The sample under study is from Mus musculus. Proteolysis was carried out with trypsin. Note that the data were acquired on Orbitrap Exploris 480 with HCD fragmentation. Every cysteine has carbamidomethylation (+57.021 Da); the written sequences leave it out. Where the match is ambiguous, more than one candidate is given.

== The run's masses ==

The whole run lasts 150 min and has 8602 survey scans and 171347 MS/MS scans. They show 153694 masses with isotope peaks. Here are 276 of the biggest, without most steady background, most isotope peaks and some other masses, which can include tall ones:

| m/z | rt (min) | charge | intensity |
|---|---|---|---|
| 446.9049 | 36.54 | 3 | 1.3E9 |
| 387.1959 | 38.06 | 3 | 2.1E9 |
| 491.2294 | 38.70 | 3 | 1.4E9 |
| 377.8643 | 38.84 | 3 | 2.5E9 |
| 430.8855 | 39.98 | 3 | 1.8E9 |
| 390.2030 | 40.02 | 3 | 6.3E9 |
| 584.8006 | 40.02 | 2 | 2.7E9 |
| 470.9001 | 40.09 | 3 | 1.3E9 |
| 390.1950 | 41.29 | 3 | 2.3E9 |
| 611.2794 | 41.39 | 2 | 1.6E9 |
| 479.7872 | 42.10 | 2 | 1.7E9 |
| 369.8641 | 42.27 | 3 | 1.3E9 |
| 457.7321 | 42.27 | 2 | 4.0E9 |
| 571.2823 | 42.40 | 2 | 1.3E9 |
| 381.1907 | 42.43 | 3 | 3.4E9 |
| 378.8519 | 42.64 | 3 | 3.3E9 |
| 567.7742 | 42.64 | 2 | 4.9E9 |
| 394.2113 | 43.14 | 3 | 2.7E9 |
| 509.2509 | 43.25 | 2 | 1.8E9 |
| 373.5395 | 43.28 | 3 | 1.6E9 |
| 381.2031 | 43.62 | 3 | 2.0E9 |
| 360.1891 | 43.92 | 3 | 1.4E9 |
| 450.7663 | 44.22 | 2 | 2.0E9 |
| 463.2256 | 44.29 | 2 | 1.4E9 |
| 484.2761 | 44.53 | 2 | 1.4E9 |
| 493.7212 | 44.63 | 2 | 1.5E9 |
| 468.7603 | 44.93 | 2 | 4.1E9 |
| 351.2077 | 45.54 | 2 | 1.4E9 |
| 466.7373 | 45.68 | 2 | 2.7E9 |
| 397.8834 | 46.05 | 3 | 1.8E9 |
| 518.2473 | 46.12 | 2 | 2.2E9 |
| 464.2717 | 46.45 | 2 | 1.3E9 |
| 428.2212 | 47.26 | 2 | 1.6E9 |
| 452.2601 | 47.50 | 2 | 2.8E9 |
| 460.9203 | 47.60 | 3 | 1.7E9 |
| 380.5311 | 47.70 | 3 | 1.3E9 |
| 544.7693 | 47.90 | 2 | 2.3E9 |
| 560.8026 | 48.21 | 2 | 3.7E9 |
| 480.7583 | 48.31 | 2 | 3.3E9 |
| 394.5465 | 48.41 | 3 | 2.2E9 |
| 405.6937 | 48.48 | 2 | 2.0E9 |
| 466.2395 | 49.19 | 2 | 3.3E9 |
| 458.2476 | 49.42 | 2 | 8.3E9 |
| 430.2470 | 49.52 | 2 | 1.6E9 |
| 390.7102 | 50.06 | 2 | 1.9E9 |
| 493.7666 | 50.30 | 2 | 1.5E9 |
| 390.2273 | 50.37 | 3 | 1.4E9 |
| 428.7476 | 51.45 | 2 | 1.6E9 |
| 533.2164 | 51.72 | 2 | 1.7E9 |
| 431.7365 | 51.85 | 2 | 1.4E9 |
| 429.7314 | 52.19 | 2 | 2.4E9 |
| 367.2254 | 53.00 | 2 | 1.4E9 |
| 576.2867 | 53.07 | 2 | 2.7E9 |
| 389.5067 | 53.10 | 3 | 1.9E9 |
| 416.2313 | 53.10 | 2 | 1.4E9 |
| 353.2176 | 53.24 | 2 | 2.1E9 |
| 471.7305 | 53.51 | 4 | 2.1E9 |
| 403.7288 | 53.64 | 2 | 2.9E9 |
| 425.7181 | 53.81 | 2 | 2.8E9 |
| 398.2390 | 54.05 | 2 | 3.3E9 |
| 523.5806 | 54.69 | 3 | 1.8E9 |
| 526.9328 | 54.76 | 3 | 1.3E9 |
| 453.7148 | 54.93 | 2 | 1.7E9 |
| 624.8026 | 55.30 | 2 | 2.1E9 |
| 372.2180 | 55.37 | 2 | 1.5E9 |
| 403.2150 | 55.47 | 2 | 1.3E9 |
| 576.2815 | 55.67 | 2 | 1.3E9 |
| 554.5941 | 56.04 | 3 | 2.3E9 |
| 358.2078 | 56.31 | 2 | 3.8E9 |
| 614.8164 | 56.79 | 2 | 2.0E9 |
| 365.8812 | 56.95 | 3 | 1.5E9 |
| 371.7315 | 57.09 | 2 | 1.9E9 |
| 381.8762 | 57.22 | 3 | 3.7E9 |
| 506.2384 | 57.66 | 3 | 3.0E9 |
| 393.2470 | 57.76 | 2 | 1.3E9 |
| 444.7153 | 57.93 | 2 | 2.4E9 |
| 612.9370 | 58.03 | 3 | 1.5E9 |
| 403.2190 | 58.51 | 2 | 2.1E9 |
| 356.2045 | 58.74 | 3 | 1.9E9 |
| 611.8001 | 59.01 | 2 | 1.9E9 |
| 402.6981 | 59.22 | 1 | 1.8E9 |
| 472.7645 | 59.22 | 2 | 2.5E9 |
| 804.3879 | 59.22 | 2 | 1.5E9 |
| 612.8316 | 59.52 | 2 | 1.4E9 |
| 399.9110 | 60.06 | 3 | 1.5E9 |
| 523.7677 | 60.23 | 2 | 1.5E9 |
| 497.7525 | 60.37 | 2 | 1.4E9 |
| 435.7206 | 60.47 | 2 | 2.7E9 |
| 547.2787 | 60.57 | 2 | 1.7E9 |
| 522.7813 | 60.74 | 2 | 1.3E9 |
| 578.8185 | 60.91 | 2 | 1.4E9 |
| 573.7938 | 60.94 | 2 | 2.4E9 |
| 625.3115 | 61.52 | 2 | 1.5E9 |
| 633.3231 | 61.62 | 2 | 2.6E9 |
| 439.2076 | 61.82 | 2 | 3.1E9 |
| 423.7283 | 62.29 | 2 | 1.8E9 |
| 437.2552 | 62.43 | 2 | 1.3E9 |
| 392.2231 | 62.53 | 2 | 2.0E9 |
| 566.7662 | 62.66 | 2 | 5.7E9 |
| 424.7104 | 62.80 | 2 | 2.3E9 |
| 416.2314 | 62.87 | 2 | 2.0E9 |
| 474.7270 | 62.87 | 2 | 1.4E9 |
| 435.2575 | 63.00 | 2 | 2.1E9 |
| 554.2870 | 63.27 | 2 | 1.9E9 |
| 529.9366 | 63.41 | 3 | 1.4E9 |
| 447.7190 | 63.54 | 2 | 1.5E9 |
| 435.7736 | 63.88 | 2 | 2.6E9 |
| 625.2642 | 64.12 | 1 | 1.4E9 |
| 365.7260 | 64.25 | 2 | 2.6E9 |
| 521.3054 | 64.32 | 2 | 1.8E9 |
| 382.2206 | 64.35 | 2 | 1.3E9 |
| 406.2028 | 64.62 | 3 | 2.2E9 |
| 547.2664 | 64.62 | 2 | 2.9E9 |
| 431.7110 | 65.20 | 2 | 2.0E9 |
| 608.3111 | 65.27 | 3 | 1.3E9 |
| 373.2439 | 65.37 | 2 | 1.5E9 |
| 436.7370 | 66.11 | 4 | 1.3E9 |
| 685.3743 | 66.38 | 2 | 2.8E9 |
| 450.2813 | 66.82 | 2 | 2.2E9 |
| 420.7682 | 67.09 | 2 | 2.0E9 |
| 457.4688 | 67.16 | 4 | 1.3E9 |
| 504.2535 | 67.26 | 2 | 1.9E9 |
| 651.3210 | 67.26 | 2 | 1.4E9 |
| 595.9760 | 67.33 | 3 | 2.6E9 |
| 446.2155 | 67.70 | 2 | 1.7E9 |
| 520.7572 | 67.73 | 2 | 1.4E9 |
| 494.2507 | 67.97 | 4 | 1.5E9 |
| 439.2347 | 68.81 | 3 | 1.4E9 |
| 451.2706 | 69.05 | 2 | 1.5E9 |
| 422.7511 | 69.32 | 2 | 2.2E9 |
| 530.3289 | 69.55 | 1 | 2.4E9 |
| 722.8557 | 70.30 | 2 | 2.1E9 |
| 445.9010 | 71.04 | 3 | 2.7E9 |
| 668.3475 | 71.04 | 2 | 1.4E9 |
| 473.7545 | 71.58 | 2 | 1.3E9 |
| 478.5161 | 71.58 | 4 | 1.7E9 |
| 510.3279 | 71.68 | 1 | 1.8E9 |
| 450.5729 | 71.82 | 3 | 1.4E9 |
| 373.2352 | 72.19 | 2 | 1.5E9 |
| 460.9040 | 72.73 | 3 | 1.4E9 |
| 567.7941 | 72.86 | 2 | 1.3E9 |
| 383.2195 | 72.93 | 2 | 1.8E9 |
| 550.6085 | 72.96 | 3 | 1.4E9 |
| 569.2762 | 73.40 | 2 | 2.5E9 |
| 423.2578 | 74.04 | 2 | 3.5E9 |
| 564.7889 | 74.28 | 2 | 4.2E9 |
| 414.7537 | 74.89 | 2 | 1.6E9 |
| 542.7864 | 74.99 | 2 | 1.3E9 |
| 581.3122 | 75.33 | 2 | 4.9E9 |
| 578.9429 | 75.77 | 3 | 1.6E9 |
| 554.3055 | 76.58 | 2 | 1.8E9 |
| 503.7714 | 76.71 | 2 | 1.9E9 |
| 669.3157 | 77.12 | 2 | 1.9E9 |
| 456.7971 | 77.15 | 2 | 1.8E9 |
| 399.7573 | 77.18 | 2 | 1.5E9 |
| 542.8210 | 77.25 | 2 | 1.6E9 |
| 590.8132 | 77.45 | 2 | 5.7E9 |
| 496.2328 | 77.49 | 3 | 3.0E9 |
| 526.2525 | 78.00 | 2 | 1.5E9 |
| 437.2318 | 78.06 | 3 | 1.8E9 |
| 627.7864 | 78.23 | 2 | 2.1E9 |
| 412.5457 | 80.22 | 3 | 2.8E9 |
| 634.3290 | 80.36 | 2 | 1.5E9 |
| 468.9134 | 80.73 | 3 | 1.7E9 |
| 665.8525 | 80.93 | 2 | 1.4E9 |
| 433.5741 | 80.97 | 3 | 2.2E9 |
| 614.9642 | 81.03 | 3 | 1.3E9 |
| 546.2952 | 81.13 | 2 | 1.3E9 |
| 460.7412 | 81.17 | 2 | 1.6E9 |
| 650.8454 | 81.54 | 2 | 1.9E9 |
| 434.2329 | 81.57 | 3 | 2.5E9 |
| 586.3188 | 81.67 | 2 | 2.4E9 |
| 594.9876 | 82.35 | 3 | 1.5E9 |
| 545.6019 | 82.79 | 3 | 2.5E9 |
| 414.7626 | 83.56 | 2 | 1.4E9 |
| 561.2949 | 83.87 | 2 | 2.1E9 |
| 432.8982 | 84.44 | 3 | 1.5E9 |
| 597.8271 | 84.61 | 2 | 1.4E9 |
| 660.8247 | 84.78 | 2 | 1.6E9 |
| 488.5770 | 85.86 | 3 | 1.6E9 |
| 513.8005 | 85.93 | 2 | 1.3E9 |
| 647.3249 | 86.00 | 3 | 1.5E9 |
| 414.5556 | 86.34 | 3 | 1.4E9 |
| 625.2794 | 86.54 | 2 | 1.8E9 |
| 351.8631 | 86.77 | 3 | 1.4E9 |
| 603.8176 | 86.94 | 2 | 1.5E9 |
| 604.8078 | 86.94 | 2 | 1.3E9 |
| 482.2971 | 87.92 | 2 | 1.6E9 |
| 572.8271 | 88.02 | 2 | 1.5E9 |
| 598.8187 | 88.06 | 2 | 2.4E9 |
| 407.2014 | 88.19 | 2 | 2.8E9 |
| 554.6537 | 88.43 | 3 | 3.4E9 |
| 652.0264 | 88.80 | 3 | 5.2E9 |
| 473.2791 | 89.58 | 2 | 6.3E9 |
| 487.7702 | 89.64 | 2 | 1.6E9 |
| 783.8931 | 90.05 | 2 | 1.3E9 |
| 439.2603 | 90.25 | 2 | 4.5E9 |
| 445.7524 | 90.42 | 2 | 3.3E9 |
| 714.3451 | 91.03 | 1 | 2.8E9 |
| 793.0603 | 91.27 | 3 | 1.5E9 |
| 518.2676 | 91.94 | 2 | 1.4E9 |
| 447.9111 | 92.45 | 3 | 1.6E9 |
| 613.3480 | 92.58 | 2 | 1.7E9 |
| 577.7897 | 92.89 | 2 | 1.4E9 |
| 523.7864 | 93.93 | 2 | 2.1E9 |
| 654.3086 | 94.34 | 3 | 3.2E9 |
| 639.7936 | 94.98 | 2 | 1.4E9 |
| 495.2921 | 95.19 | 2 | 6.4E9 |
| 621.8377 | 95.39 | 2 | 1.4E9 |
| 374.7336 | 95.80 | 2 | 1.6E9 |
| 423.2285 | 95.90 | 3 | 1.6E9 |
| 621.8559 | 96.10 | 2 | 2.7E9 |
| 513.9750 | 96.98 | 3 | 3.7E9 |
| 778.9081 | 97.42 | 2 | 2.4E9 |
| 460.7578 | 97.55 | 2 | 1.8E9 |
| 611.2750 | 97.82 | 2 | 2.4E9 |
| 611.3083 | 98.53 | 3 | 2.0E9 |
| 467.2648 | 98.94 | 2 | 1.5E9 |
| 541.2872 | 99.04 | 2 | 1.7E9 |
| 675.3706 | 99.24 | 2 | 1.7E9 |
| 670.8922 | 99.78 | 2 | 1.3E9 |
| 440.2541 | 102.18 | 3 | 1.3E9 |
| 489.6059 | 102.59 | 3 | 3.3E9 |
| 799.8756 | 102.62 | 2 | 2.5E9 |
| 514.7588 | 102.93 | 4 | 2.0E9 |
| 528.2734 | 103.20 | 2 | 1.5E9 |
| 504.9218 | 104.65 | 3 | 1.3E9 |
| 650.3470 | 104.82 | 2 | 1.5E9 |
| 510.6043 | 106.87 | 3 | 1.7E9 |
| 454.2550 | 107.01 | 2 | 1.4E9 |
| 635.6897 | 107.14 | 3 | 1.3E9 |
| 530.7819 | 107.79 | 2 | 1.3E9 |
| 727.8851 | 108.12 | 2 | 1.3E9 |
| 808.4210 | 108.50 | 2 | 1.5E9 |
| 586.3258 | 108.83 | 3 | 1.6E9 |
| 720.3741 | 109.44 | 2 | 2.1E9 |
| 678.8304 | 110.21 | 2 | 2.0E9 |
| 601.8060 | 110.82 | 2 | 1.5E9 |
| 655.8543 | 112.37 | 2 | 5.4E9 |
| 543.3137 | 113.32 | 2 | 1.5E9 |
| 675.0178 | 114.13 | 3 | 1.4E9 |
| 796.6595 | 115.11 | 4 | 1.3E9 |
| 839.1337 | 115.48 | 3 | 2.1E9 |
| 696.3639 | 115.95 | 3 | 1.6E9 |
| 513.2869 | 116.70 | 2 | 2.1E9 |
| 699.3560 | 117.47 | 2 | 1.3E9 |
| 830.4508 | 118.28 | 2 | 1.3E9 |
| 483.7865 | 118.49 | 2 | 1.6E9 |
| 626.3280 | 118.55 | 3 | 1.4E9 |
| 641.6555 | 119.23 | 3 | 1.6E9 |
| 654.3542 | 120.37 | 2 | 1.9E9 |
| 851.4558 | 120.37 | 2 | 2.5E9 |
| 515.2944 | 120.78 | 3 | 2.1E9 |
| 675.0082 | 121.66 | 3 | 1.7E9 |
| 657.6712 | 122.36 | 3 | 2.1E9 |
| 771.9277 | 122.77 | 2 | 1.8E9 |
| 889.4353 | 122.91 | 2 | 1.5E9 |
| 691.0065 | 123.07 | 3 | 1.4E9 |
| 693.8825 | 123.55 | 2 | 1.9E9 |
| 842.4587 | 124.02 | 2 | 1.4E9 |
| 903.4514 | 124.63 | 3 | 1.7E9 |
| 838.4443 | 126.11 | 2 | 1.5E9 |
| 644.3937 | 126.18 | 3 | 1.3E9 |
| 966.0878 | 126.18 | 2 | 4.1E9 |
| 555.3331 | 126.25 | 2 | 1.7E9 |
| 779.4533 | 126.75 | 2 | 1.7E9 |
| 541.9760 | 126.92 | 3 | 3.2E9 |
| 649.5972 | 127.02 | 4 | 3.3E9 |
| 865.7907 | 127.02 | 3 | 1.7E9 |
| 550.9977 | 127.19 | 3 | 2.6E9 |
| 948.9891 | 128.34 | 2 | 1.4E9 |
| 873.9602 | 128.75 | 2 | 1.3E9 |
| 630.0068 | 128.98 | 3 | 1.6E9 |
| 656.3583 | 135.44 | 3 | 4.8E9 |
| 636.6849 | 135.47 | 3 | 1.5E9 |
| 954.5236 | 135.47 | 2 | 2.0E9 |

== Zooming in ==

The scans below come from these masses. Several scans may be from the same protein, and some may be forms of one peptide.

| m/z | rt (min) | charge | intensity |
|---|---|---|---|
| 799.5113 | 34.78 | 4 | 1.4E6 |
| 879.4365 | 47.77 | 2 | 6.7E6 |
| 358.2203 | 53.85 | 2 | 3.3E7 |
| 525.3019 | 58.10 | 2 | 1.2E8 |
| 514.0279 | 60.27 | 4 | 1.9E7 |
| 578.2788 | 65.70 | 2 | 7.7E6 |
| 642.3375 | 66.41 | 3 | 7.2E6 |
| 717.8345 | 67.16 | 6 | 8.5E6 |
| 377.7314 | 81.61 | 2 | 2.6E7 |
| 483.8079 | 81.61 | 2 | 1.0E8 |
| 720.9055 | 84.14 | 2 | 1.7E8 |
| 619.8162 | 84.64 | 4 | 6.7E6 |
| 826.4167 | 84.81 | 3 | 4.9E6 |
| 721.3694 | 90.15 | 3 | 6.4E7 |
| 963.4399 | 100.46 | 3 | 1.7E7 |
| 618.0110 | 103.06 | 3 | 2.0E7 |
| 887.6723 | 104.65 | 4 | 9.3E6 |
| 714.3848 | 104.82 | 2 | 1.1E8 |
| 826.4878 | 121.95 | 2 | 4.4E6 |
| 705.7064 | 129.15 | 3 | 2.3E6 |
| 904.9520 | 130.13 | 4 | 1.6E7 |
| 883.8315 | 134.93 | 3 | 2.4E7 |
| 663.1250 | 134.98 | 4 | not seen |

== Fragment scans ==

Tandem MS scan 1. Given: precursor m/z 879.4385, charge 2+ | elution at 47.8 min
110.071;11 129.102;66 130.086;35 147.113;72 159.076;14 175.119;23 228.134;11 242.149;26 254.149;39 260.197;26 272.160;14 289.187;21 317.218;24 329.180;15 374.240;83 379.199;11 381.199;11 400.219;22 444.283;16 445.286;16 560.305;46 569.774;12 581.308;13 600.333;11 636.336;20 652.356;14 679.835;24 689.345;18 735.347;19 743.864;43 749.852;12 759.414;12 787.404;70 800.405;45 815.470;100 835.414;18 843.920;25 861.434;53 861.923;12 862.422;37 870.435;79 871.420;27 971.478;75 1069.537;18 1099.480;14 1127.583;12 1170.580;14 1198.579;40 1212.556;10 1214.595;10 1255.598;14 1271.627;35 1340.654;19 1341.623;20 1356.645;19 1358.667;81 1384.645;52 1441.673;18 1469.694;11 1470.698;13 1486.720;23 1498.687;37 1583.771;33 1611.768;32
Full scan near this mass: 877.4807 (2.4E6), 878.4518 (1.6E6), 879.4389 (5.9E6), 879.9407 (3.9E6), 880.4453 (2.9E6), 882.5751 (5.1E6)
Interpretation: ASLQSGSRPGQEGEGGLK
Conf.: very strong, 99%
Matched peaks:
ion	m/z
y1-H2O	129.102
y1-NH3	130.086
y1	147.113
b2	159.076
GGL internal	228.134
LQ internal	242.149
b3-H2O	254.149
y2	260.197
b3	272.160
y3	317.218
SLQ internal	329.180
y4	374.240
b4	400.219
y6	560.305
y14^2	679.835
y7	689.345
y15-NH3^2	735.347
y15^2	743.864
b16^2	749.852
a8	759.414
b8	787.404
y16^2	800.405
y17-NH3^2	835.414
y17^2	843.920
p-H2O^2	870.435
y10	971.478
b11	1069.537
y11	1127.583
a12	1170.580
b12	1198.579
b13	1255.598
y13	1271.627
y14-H2O	1340.654
a14	1356.645
y14	1358.667
b14	1384.645
b15	1441.673
y15-NH3	1469.694
a16	1470.698
y15	1486.720
b16	1498.687
a17	1583.771
b17	1611.768

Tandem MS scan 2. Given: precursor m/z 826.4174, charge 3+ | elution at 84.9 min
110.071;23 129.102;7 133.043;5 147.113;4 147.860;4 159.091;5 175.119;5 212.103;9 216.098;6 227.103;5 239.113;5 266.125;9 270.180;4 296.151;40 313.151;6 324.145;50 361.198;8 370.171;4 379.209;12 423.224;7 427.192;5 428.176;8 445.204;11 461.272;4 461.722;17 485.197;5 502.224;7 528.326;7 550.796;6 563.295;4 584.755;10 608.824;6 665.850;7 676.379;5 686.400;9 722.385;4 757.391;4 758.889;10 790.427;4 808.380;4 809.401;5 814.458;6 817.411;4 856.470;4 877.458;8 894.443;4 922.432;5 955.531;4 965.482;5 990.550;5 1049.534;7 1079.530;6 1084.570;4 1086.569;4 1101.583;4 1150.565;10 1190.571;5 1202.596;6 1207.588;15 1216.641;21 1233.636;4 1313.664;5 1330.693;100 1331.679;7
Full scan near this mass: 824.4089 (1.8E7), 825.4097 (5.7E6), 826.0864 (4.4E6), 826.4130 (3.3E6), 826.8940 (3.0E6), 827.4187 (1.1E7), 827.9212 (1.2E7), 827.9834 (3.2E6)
Interpretation: HQLPPLQTNACPELSSLEKGEK at M+1
Conf.: very strong, 98%
Matched peaks:
ion	m/z
imm. H	110.071
y1-H2O	129.102
imm. C(cam)	133.043
y1	147.113
b2	266.125
b3-H2O	361.198
b3	379.209
y4	461.272
b10^2	550.796
y11^2	608.824
b6	686.400
y7	790.427
b7	814.458
y8	877.458
y9	990.550
y19^2	1049.534
y10-H2O	1101.583
y11	1216.641

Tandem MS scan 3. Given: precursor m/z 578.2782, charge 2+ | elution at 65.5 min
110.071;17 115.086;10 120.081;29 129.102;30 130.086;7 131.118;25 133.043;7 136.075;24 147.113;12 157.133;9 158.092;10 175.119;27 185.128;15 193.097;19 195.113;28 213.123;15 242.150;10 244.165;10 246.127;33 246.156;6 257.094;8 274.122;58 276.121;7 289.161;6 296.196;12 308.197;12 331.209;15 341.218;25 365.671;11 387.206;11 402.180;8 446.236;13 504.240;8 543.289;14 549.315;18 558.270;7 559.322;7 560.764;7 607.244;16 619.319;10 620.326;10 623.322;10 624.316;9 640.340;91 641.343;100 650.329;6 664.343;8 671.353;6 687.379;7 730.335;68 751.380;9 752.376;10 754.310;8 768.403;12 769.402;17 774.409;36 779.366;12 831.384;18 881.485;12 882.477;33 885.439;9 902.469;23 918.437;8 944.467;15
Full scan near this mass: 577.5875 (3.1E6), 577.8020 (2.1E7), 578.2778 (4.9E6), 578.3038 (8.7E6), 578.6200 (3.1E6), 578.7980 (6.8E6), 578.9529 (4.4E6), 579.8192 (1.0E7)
Interpretation: GYRDDFLGGR
Conf.: very strong, 99%
Matched peaks:
ion	m/z
imm. F	120.081
imm. Y	136.075
y1-NH3	158.092
y1	175.119
a2	193.097
y3	289.161
y5	549.315
b5	607.244
y6	664.343
b6	754.310
y7	779.366
y8-NH3	918.437
Apparently also in the isolation window: ICLQPPPSSR, charge 2, m/z 577.80; its peaks: b2 274.122, b3 387.206, y4 446.236, y5 543.289, y6 640.340, y7 768.403, y8 881.485

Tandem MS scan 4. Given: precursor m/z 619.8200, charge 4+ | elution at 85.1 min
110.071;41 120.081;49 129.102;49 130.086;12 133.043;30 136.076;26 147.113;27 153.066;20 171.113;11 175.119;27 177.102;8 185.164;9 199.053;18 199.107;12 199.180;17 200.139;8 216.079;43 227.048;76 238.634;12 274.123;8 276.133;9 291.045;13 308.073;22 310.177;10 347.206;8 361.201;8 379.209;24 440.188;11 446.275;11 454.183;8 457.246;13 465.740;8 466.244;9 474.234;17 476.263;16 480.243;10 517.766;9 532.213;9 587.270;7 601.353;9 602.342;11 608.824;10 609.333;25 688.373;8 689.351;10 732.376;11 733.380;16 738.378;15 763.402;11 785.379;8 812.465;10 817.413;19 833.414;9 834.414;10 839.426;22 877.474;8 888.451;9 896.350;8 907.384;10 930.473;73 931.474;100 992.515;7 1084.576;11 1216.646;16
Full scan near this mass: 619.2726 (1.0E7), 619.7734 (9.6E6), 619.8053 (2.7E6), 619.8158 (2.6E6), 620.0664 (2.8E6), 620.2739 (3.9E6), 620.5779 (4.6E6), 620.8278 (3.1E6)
Interpretation: HQLPPLQTNACPELSSLEKGEK
Conf.: weak, 60%
Matched peaks:
ion	m/z
imm. H	110.071
y1-H2O	129.102
y1-NH3	130.086
imm. C(cam)	133.043
y1	147.113
b4^2	238.634
b3-H2O	361.201
b3	379.209
b4	476.263
y11^2	608.824
y8	877.474
y11	1216.646

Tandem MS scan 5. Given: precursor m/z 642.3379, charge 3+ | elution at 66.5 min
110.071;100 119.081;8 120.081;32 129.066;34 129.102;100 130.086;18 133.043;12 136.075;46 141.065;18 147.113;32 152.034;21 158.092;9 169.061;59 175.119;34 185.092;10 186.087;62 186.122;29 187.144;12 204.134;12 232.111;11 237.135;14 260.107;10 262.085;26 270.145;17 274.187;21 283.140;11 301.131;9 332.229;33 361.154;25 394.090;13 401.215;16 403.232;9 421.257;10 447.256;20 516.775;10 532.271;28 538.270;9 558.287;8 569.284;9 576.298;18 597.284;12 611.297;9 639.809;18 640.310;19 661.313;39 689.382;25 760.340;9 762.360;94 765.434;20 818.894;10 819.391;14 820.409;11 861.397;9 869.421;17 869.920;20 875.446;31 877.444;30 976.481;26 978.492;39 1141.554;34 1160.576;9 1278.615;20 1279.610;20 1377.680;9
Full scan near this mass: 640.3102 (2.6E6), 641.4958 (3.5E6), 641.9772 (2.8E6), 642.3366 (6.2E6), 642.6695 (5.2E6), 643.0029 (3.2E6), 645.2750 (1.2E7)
Interpretation: LGIHKTDPSTLTEEEVR
Conf.: very strong, 99%
Matched peaks:
ion	m/z
imm. H	110.071
y1-NH3	158.092
y1	175.119
y2	274.187
y3	403.232
b4	421.257
b10-H2O^2	516.775
y4	532.271
y5	661.313
y6	762.360
y7	875.446
y10	1160.576
Apparently also in the isolation window: GQTCVVHYTGMLEDGKK, charge 3, m/z 641.64; its peaks: y1 147.113, b2 186.087, y3 332.229, y4 447.256, y5 576.298, y6 689.382, y8 877.444, y9 978.492, y10 1141.554, y11 1278.615, y12 1377.680

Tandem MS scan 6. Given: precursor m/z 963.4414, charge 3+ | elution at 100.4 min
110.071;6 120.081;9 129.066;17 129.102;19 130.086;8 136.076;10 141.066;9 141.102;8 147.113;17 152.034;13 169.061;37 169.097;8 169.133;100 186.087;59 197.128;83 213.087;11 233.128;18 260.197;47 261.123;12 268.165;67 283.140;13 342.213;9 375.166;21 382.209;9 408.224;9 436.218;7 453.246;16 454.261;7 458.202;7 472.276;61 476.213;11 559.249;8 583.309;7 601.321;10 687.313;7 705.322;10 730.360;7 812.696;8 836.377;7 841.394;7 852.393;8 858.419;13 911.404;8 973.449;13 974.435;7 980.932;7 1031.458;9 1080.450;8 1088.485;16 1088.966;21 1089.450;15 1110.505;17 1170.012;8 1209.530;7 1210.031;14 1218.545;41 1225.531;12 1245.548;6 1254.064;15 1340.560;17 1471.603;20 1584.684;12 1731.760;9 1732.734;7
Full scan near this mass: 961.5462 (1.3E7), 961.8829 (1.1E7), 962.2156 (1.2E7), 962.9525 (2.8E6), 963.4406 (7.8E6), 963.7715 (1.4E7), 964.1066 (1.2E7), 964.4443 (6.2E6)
Interpretation: GQPVAPYNTTQFLMDDHDQEEPDLK
Conf.: very strong, 99%
Matched peaks:
ion	m/z
imm. H	110.071
imm. F	120.081
y1-H2O	129.102
y1-NH3	130.086
imm. Y	136.076
AP-CO internal	141.102
y1	147.113
b2-NH3	169.061
AP internal	169.097
PV-CO internal	169.133
b2	186.087
PV internal	197.128
PD internal	213.087
PY-CO internal	233.128
y2	260.197
PY internal	261.123
PVA internal	268.165
b3	283.140
PYN internal	375.166
b4	382.209
b5-NH3	436.218
b5	453.246
y4-H2O	454.261
y4	472.276
PYNT internal	476.213
y5-H2O	583.309
y5	601.321
PYNTTQ internal	705.322
y6	730.360
y7-NH3	841.394
y7	858.419
y8	973.449
y16^2	980.932
y17^2	1031.458
y18^2	1088.485
y9	1110.505
y19^2	1170.012
y20-H2O^2	1209.530
y20-NH3^2	1210.031
y20^2	1218.545
y10	1225.531
y21-NH3^2	1245.548
y21^2	1254.064
y11	1340.560
y12	1471.603
y13	1584.684
y14	1731.760

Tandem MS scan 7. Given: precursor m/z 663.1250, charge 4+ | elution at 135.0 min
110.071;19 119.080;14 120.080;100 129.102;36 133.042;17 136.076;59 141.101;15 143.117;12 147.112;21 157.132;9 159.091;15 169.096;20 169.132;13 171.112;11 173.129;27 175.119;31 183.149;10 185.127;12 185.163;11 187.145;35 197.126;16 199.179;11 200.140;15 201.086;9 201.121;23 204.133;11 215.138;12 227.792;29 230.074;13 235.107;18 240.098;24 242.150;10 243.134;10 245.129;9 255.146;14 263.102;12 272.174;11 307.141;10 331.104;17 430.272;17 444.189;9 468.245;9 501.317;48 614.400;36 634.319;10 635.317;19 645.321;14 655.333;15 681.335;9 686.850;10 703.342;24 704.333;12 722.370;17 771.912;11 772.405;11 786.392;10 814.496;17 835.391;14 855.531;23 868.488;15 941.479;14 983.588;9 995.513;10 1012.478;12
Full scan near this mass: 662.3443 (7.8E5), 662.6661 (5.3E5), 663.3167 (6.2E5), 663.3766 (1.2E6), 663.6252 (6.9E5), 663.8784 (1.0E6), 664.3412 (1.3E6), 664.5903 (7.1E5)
Interpretation: LSGGSPGVPVDKLIAEESVSLLAAALR
Conf.: weak, 60%
Matched peaks:
ion	m/z
a2	173.129
y1	175.119
b2	201.121
y4	430.272
y5	501.317
y6	614.400
b8	655.333
y8	814.496
y10-NH3	983.588

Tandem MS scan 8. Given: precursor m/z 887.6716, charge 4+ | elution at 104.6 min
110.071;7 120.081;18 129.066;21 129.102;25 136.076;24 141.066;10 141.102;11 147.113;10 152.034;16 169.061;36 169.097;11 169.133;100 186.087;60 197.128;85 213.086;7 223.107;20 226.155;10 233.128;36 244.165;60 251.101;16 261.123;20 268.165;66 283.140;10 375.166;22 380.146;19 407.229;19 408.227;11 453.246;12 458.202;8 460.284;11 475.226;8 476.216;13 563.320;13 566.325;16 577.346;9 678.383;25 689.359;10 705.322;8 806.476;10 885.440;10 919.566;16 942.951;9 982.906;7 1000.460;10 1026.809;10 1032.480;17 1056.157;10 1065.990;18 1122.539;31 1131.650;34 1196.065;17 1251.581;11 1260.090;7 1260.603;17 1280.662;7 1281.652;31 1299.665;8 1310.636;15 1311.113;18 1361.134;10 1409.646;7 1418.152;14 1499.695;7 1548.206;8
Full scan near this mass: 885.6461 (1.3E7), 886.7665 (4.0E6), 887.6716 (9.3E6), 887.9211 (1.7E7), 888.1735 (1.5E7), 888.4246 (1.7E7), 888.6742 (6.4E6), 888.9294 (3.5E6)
Against scan 6, the neutral mass is about 659.35 Da heavier. Recurring here: that scan's b2, b3, b5 and y1. Moved by the same mass, divided by the ion's charge: scan 6's y2 to 919.566 (y8 here), y4 to 1131.650 (y10 here), y17^2 to 1361.134 (y23^2 here), y18^2 to 1418.152 (y24^2 here), y19^2 to 1499.695 (y25^2 here).
Interpretation: GQPVAPYNTTQFLMDDHDQEEPDLKTGLYPK
Conf.: very strong, 99%
Matched peaks:
ion	m/z
imm. H	110.071
imm. F	120.081
y1-H2O	129.102
imm. Y	136.076
AP-CO internal	141.102
y1	147.113
b2-NH3	169.061
AP internal	169.097
PV-CO internal	169.133
b2	186.087
PV internal	197.128
PD internal	213.086
y2-H2O	226.155
PY-CO internal	233.128
y2	244.165
PY internal	261.123
PVA internal	268.165
b3	283.140
PYN internal	375.166
y3	407.229
b5	453.246
y8^2	460.284
PYNT internal	476.216
y10^2	566.325
y6	678.383
PYNTTQ internal	705.322
y7	806.476
y15^2	885.440
y8	919.566
y16^2	942.951
y17^2	1000.460
y26^3	1032.480
y27^3	1056.157
y18^2	1065.990
y19^2	1122.539
y10	1131.650
y20^2	1196.065
y21-NH3^2	1251.581
y21^2	1260.090
y23^2	1361.134
y24-NH3^2	1409.646
y24^2	1418.152
y25^2	1499.695
y26^2	1548.206

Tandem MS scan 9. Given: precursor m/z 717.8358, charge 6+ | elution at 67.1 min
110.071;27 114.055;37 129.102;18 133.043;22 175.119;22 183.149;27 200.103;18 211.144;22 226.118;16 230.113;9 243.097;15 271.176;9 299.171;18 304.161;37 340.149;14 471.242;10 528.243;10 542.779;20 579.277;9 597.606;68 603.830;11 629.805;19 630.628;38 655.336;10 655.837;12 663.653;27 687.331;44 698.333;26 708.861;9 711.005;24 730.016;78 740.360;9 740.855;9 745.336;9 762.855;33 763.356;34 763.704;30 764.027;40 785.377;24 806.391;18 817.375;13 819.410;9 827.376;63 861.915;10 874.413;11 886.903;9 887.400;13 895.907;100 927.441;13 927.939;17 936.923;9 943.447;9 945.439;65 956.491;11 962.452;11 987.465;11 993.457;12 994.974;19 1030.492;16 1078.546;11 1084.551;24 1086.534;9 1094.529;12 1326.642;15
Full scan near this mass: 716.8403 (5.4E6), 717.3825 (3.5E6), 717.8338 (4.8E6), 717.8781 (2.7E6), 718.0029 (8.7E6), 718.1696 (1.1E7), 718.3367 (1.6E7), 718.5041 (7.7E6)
Interpretation: [+42.0106]-AEPLLTEHQHQPQTSNCTGAAVVHEEHTSERPPSAEER
Conf.: very strong, 99%
Matched peaks:
ion	m/z
imm. H	110.071
b1	114.055
imm. C(cam)	133.043
y1	175.119
PL-CO internal	183.149
GAA internal	200.103
PL internal	211.144
QP internal	226.118
QT internal	230.113
b2	243.097
GAAV internal	299.171
y2	304.161
b3	340.149
y8^2	471.242
PQTSN internal	528.243
y10^2	579.277
y15^3	597.606
y11^2	629.805
y16^3	630.628
y17^3	663.653
y18^3	687.331
y12^2	698.333
y19^3	711.005
y20^3	730.016
y13^2	762.855
y13^2 iso1	763.356
y21^3	763.704
y7	785.377
y14^2	827.376
y15-H2O^2	886.903
y15-NH3^2	887.400
y15^2	895.907
b16^2	927.441
b16^2 iso1	927.939
y16-NH3^2	936.923
y16^2	945.439
y17^2	994.974
y18^2	1030.492
y20^2	1094.529
b11	1326.642

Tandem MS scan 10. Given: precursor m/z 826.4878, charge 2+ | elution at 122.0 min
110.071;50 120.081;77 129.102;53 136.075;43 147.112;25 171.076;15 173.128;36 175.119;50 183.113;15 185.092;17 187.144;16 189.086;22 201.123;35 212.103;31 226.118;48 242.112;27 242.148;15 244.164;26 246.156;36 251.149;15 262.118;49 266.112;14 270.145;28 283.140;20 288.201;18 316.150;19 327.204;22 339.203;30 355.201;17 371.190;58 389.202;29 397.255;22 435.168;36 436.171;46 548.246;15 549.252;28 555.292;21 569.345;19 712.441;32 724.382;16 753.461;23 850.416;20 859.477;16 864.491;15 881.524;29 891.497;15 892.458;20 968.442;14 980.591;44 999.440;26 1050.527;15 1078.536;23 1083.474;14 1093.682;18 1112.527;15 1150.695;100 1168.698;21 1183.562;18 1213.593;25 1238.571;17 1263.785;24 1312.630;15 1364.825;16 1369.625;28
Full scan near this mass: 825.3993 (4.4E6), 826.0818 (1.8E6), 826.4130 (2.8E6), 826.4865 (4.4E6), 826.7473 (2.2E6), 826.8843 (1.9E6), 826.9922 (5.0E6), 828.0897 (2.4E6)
Interpretation: STVTIGLVQALTAHLK
Conf.: very strong, 99%
Matched peaks:
ion	m/z
imm. H	110.071
y1-H2O	129.102
y1	147.112
b2-H2O	171.076
b2	189.086
b3-H2O	270.145
b4-H2O	371.190
b4	389.202
y3	397.255
y5	569.345
y7	753.461
y8-NH3	864.491
y8	881.524
y9	980.591
y10	1093.682
y11	1150.695
y12	1263.785
y13	1364.825

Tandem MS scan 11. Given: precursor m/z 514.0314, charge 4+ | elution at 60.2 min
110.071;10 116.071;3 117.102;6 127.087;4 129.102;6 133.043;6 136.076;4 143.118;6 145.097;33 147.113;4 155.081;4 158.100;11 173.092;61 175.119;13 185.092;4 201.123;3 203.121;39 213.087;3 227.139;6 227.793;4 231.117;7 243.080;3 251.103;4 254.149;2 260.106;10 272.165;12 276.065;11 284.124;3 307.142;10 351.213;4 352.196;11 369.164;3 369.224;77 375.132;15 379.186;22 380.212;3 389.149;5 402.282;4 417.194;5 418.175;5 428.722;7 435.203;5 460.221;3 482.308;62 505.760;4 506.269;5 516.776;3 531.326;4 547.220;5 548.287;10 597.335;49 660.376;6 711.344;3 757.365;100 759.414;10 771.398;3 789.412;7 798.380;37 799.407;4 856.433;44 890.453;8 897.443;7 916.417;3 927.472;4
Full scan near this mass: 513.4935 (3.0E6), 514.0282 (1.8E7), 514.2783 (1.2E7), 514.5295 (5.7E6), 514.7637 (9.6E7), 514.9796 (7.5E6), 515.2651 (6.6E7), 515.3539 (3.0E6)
Relative to scan 5, the neutral mass is about 128.10 Da heavier. Moved by the same mass: scan 5's y2 to 402.282 (y3 here), y3 to 531.326 (y4 here), y4 to 660.376 (y5 here), y5 to 789.412 (y6 here), y6 to 890.453 (y7 here).
Interpretation: LGIHKTDPSTLTEEEVRK
Conf.: strong, 90%
Matched peaks:
ion	m/z
imm. H	110.071
y1-H2O	129.102
a2	143.118
y1	147.113
y3	402.282
b10-H2O^2	516.776
y4	531.326
y5	660.376
y6-H2O	771.398
y6	789.412
y7	890.453
Apparently also in the isolation window: TAVCDIPPR, charge 2, m/z 514.76; its peaks: b2 173.092, y1 175.119, y3 369.224, y4 482.308, b5 547.220, y5 597.335, y6 757.365, y7 856.433, y8 927.472

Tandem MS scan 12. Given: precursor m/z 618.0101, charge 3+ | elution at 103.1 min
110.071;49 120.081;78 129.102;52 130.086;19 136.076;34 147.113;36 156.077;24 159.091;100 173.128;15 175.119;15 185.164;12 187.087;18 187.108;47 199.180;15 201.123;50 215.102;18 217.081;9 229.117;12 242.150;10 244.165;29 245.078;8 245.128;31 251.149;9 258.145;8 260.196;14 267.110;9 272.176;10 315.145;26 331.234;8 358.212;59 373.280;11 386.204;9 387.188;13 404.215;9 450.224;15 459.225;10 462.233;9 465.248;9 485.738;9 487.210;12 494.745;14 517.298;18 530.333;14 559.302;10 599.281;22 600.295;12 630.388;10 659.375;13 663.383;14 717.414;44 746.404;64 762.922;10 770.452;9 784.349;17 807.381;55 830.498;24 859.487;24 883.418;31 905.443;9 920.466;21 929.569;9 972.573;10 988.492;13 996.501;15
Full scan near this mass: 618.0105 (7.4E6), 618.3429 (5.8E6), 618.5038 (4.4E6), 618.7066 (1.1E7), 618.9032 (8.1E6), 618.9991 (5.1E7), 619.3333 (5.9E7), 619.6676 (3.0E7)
Interpretation: DVIHNSKEVLSLLQEK
Conf.: very strong, 99%
Matched peaks:
ion	m/z
imm. H	110.071
y1-H2O	129.102
y1-NH3	130.086
y1	147.113
a2	187.108
b2	215.102
y2-H2O	258.145
y3-H2O	386.204
y3-NH3	387.188
y3	404.215
b8^2	462.233
b4	465.248
y4	517.298
b10-H2O^2	559.302
y5	630.388
y6	717.414
y13^2	762.922
y7	830.498
b8-H2O	905.443
y8	929.569

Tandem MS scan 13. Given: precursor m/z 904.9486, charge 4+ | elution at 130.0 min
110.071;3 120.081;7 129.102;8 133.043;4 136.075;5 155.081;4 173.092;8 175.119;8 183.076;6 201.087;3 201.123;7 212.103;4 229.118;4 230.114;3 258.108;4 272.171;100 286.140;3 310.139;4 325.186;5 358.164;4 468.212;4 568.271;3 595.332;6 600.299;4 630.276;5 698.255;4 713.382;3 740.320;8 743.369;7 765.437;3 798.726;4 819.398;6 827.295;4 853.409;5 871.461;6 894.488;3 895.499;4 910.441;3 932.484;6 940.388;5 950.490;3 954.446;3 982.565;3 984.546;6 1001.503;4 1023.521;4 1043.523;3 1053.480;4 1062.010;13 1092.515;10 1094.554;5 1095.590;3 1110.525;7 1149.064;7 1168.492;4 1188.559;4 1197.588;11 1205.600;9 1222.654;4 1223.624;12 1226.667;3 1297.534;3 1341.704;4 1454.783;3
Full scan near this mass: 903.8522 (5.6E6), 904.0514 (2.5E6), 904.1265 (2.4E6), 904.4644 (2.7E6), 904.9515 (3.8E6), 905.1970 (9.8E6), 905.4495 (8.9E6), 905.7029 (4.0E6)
Interpretation: EAGLDITHICLPPDSGEDEIIDEILKINEDPR
Conf.: strong, 90%
Matched peaks:
ion	m/z
imm. H	110.071
imm. C(cam)	133.043
a2	173.092
y1	175.119
b2-H2O	183.076
b2	201.087
LD-CO internal	201.123
LD internal	229.118
a3	230.114
b3	258.108
y2	272.171
GLD internal	286.140
PPD internal	310.139
b5-H2O	468.212
y5	630.276
y6	743.369
y21^3	798.726
b8-H2O	819.398
y7	871.461
b9-H2O	932.484
b9	950.490
y8	984.546
b10-H2O	1092.515
b10	1110.525
y20^2	1149.064
y21^2	1197.588
b11-H2O	1205.600
y10	1226.667
y11	1341.704
y12	1454.783

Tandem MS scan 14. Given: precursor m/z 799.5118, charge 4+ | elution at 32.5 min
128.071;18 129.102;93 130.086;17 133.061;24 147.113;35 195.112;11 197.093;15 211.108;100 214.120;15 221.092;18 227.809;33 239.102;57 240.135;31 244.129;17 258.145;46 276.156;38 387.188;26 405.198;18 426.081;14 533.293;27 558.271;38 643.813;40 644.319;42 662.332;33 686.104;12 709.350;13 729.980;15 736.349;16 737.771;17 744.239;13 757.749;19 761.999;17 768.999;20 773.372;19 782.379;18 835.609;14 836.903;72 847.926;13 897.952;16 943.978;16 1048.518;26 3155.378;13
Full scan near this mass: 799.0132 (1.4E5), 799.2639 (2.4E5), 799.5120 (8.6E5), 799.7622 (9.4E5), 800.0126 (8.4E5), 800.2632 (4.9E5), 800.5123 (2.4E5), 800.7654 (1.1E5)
Interpretation: none found

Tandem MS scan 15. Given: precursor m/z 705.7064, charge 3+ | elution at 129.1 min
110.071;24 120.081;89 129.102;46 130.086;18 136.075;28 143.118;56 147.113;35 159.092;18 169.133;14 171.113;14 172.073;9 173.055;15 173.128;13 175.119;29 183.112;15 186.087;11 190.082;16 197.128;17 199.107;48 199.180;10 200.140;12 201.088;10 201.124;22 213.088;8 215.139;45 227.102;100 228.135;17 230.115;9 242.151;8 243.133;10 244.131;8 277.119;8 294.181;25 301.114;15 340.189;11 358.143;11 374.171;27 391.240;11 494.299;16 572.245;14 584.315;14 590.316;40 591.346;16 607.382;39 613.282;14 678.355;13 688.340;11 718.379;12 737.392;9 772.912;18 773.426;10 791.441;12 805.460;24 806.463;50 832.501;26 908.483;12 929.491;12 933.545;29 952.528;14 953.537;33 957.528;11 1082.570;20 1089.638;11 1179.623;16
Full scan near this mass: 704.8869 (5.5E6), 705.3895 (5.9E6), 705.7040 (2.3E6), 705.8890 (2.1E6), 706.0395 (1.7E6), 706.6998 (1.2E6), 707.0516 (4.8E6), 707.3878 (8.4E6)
Interpretation: DGQPVTAEDLGVTGALTVLMK
Conf.: strong, 90%
Matched peaks:
ion	m/z
y1-H2O	129.102
y1-NH3	130.086
y1	147.113
b2	173.055
b3	301.114
y3	391.240
y5	591.346
y8	832.501
y9	933.545
y11	1089.638

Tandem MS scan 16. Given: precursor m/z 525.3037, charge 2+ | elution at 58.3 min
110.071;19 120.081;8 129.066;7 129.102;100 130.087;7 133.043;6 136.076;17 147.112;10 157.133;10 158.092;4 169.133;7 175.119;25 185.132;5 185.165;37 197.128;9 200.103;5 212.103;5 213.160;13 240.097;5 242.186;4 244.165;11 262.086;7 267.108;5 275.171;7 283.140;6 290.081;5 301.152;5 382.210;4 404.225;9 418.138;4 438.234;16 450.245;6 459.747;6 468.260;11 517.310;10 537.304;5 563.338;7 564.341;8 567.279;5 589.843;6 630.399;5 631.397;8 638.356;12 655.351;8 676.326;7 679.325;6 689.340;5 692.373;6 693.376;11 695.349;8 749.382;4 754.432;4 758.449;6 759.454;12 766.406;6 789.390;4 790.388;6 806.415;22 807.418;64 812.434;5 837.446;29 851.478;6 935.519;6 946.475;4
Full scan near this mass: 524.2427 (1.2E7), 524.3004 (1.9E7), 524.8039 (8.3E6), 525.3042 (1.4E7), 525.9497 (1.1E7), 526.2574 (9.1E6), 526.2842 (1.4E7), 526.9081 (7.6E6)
Interpretation: VIAQTVYGAK
Conf.: very strong, 99%
Matched peaks:
ion	m/z
y1-H2O	129.102
y1-NH3	130.087
imm. Y	136.076
y1	147.112
a2	185.165
b2	213.160
y3	275.171
AQT-H2O internal	283.140
AQT internal	301.152
y4	438.234
y5	537.304
y6	638.356
y7-NH3	749.382
y7	766.406
y8	837.446

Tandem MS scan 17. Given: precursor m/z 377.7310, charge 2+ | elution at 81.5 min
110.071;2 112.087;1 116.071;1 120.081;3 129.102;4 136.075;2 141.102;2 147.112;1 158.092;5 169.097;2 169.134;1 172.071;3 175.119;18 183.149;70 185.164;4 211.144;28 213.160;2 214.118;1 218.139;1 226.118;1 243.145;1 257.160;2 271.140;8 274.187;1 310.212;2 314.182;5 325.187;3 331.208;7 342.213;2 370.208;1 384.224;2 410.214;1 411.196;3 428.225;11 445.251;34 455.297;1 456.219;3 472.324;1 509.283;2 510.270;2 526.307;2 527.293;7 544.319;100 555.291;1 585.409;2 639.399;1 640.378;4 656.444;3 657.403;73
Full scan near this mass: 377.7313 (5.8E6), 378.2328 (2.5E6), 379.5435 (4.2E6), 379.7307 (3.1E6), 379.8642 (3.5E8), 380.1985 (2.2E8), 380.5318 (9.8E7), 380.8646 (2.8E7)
Interpretation: PLVNGVR
Conf.: very strong, 99%
Matched peaks:
ion	m/z
imm. R-NH3	112.087
y1-NH3	158.092
NG internal	172.071
y1	175.119
a2	183.149
LV-CO internal	185.164
b2	211.144
LV internal	213.160
VN internal	214.118
y2-NH3	257.160
VNG internal	271.140
y2	274.187
b3	310.212
y3-NH3	314.182
y3	331.208
VNGV internal	370.208
LVNG internal	384.224
y4-NH3	428.225
y4	445.251
y5-NH3	527.293
y5	544.319
y6-NH3	640.378
y6	657.403

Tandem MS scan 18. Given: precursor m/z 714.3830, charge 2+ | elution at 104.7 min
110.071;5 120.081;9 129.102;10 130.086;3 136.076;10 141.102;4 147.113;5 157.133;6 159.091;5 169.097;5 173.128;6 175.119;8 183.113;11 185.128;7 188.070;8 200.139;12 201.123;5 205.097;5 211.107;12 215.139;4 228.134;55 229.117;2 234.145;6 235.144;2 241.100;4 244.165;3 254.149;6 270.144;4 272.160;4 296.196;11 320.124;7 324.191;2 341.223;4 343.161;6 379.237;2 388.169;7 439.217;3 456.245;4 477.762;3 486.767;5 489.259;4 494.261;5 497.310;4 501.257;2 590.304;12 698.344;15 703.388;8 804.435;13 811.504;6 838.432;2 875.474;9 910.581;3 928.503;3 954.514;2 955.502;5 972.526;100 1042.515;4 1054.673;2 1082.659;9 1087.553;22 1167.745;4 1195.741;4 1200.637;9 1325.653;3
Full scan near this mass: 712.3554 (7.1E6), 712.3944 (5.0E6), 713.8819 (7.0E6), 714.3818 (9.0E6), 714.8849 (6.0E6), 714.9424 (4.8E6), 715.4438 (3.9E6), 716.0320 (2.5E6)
Interpretation: LNIDPATITWQR
Conf.: very strong, 99%
Matched peaks:
ion	m/z
PA-CO internal	141.102
imm. W	159.091
PA internal	169.097
y1	175.119
a2	200.139
ID-CO internal	201.123
b2-NH3	211.107
TI internal	215.139
b2	228.134
ID internal	229.117
PAT internal	270.144
b3-NH3	324.191
b3	341.223
NID internal	343.161
b4-NH3	439.217
b4	456.245
y8-H2O^2	477.762
y8^2	486.767
y3	489.259
y4	590.304
y5	703.388
y6	804.435
y7	875.474
y8-H2O	954.514
y8-NH3	955.502
y8	972.526
y9	1087.553
y10	1200.637

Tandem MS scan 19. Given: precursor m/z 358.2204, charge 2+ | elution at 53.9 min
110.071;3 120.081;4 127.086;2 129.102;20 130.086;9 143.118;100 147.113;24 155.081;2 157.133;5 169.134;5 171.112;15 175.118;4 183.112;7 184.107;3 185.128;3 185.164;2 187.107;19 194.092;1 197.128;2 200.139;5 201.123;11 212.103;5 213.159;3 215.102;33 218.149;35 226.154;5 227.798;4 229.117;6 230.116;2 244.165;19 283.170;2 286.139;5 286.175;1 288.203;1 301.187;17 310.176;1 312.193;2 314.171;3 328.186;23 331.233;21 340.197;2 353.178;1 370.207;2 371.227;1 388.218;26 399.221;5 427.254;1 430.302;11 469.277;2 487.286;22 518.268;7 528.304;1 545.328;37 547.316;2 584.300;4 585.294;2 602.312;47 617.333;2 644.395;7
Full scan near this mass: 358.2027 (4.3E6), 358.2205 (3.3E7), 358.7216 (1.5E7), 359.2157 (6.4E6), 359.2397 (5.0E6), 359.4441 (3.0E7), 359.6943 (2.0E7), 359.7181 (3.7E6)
Interpretation: AVDVLAK
Conf.: very strong, 99%
Matched peaks:
ion	m/z
y1-H2O	129.102
y1-NH3	130.086
a2	143.118
y1	147.113
LA-CO internal	157.133
b2	171.112
LA internal	185.128
VL-CO internal	185.164
VD-CO internal	187.107
y2-H2O	200.139
y2-NH3	201.123
VL internal	213.159
VD internal	215.102
y2	218.149
b3	286.139
VDV internal	314.171
DVL internal	328.186
y3	331.233
DVLA internal	399.221
VDVL internal	427.254
y4	430.302
y5-NH3	528.304
y5	545.328
y6	644.395

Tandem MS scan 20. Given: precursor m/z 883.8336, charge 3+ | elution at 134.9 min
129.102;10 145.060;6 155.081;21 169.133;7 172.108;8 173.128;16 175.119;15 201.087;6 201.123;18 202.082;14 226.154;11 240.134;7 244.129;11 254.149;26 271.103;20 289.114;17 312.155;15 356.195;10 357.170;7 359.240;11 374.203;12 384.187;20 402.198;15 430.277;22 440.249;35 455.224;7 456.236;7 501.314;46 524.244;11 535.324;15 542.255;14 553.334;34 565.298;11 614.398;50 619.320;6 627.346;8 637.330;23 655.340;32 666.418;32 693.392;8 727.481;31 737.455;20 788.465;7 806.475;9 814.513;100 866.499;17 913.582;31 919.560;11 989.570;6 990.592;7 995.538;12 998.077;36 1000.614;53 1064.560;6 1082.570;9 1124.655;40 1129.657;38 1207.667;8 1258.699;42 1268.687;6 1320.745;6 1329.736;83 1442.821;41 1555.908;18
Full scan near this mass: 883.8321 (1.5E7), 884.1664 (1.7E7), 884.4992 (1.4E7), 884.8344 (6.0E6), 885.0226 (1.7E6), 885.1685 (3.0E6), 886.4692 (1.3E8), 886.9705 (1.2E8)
Interpretation: LSGGSPGVPVDKLIAEESVSLLAAALR
Conf.: very strong, 99%
Matched peaks:
ion	m/z
SG internal	145.060
PG internal	155.081
a2	173.128
y1	175.119
AE internal	201.087
b2	201.123
SGG internal	202.082
b3-H2O	240.134
DK internal	244.129
PGV internal	254.149
SGGS internal	289.114
PVD internal	312.155
y3	359.240
a5	374.203
b5-H2O	384.187
b5	402.198
y4	430.277
PVDK internal	440.249
y5	501.314
PVDKL internal	553.334
PGVPVD internal	565.298
y6	614.398
a8	627.346
b8-H2O	637.330
b8	655.340
PVDKLI internal	666.418
y7	727.481
y8	814.513
y9	913.582
y19-NH3^2	989.570
y19^2	998.077
y10	1000.614
y22^2	1124.655
y11	1129.657
b13	1207.667
y12	1258.699
b14	1320.745
y13	1329.736
y14	1442.821
y15	1555.908

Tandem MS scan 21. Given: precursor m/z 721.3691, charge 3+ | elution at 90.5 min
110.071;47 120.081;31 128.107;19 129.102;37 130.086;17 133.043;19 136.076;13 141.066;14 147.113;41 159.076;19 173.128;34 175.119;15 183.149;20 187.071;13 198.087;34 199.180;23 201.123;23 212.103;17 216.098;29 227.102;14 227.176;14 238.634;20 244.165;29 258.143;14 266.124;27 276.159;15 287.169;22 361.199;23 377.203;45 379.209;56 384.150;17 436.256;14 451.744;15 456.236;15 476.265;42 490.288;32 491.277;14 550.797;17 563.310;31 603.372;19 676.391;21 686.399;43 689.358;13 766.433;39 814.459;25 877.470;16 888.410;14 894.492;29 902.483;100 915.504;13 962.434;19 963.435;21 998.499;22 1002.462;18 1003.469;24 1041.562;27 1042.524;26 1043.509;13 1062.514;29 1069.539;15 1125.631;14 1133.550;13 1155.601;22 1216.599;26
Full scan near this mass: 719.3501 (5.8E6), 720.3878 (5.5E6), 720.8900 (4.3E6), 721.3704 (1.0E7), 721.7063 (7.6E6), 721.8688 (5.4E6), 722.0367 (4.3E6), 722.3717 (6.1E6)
Interpretation: HQLPPLQTNACPELSSLEK
Conf.: very strong, 99%
Matched peaks:
ion	m/z
imm. H	110.071
y1-H2O	129.102
y1-NH3	130.086
imm. C(cam)	133.043
y1	147.113
b4^2	238.634
y2-H2O	258.143
b2	266.124
y2	276.159
b3-H2O	361.199
b3	379.209
QLPP internal	436.256
y8^2	451.744
b4	476.265
b10^2	550.797
y5	563.310
y6	676.391
b6	686.399
b7	814.459
y8	902.483
b8	915.504
y9	1062.514
y10	1133.550

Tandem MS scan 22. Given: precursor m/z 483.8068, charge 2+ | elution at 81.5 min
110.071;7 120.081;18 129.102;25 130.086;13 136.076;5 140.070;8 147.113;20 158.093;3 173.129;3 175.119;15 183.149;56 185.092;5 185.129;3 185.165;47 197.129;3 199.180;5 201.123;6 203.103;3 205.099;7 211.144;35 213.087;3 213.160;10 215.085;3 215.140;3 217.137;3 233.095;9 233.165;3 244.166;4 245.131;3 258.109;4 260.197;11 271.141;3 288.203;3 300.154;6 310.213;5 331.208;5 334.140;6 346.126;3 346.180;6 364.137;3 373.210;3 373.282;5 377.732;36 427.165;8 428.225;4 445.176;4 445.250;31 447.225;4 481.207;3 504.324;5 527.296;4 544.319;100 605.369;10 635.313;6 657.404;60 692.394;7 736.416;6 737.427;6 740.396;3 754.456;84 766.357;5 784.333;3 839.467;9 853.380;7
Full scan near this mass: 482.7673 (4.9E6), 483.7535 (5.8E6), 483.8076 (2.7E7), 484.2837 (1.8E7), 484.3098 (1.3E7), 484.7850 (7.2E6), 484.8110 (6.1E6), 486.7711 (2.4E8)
Against scan 17, this peptide measures about 212.15 Da heavier. The two peak together, so the shorter may have broken off the longer in the ion source. Recurring here: scan 17's y1, y3, y4, y5 and y6.
Interpretation: LVPLVNGVR
Conf.: very strong, 99%
Matched peaks:
ion	m/z
y1-NH3	158.093
y1	175.119
PL-CO internal	183.149
a2	185.165
VP internal	197.129
PL internal	211.144
b2	213.160
VNG internal	271.141
b3	310.213
y3	331.208
y7^2	377.732
y4-NH3	428.225
y4	445.250
y5-NH3	527.296
y5	544.319
y6	657.404
y7-NH3	737.427
y7	754.456

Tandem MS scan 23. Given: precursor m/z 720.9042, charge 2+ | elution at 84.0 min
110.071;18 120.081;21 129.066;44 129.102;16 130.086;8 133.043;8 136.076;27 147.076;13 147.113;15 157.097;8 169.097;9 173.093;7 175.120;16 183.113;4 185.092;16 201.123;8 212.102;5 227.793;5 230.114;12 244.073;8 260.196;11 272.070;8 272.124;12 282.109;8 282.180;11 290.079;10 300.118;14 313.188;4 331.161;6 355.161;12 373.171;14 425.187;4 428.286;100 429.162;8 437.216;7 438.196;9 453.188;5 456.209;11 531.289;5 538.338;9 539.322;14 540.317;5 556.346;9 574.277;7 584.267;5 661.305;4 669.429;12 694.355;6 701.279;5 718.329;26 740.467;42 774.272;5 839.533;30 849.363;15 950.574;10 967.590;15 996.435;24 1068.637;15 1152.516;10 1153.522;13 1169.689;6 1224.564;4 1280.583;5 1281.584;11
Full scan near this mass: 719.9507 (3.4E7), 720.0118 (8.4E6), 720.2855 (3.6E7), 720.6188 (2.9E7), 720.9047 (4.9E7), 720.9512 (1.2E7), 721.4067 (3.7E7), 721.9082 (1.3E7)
Interpretation: GDVTTQVALQPALK
Conf.: very strong, 99%
Matched peaks:
ion	m/z
y1-H2O	129.102
y1-NH3	130.086
y1	147.113
PA internal	169.097
VT-H2O internal	183.113
VT internal	201.123
TQ-H2O internal	212.102
TQ internal	230.114
y2	260.196
b3	272.124
PAL internal	282.180
ALQ internal	313.188
TTQ internal	331.161
b4-H2O	355.161
b4	373.171
y4	428.286
b5-H2O	456.209
y5-NH3	539.322
y5	556.346
b6-H2O	584.267
y6	669.429
y7	740.467
y8	839.533
y9-NH3	950.574
y9	967.590
y10	1068.637
y11	1169.689
Apparently also in the isolation window: ECPSDECGAGVFMGSHFDR, charge 3, m/z 719.95; its peaks: y1 175.120, b2 290.079, y3 437.216, y5 661.305, y6 718.329, y7 849.363, y8 996.435, y12 1280.583

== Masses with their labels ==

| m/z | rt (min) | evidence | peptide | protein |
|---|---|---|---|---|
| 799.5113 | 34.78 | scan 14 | no label | - |
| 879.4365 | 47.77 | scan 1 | ASLQSGSRPGQEGEGGLK | Hexim1 |
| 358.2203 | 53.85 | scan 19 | AVDVLAK | Mthfd1l |
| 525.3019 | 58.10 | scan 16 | VIAQTVYGAK | Mthfd1l |
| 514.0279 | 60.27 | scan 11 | LGIHKTDPSTLTEEEVRK | Mthfd1l |
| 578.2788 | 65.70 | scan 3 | GYRDDFLGGR | Eif4h |
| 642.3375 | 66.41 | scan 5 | LGIHKTDPSTLTEEEVR | Mthfd1l |
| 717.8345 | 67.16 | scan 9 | [+42.0106]-AEPLLTEHQHQPQTSNCTGAAVVHEEHTSERPPSAEER | Hexim1 |
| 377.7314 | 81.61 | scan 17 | PLVNGVR | Mthfd1l |
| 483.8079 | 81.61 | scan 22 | LVPLVNGVR | Mthfd1l |
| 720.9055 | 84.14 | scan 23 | GDVTTQVALQPALK | Sod2 |
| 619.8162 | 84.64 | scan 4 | HQLPPLQTNACPELSSLEKGEK (uncertain) | Hexim1, if the peptide is right |
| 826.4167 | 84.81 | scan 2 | HQLPPLQTNACPELSSLEKGEK at M+1 | Hexim1 |
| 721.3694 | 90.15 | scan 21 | HQLPPLQTNACPELSSLEK | Hexim1 |
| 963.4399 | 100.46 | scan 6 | GQPVAPYNTTQFLMDDHDQEEPDLK | Hexim1 |
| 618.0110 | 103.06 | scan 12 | DVIHNSKEVLSLLQEK | Mthfd1l |
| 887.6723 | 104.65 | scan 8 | GQPVAPYNTTQFLMDDHDQEEPDLKTGLYPK | Hexim1 |
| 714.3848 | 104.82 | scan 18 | LNIDPATITWQR | Mthfd1l |
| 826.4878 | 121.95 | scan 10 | STVTIGLVQALTAHLK | Mthfd1l |
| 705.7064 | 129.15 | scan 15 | DGQPVTAEDLGVTGALTVLMK | Mthfd1l |
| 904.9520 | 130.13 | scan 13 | EAGLDITHICLPPDSGEDEIIDEILKINEDPR | Mthfd1l |
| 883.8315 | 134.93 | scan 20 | LSGGSPGVPVDKLIAEESVSLLAAALR | Mthfd1l |
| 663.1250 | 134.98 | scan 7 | LSGGSPGVPVDKLIAEESVSLLAAALR (uncertain) | Mthfd1l, if the peptide is right |

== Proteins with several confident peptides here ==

- Scans 1, 2, 6, 8, 9 and 21: 6 peptides of Protein HEXIM1 (Hexim1, Q8R409). These scans cover residues 2-39, 51-90 and 194-224 of its 356 residues. Scan 4 may belong here too.
- Scans 5, 10, 11, 12, 13, 15, 16, 17, 18, 19, 20 and 22: 12 peptides of Monofunctional C1-tetrahydrofolate synthase, mitochondrial (Mthfd1l, Q3V3R1). These scans cover residues 76-91, 120-151, 299-325, 372-378, 429-444, 521-529, 542-559, 563-574, 638-658 and 870-879 of its 977 residues. Scan 7 may belong here too.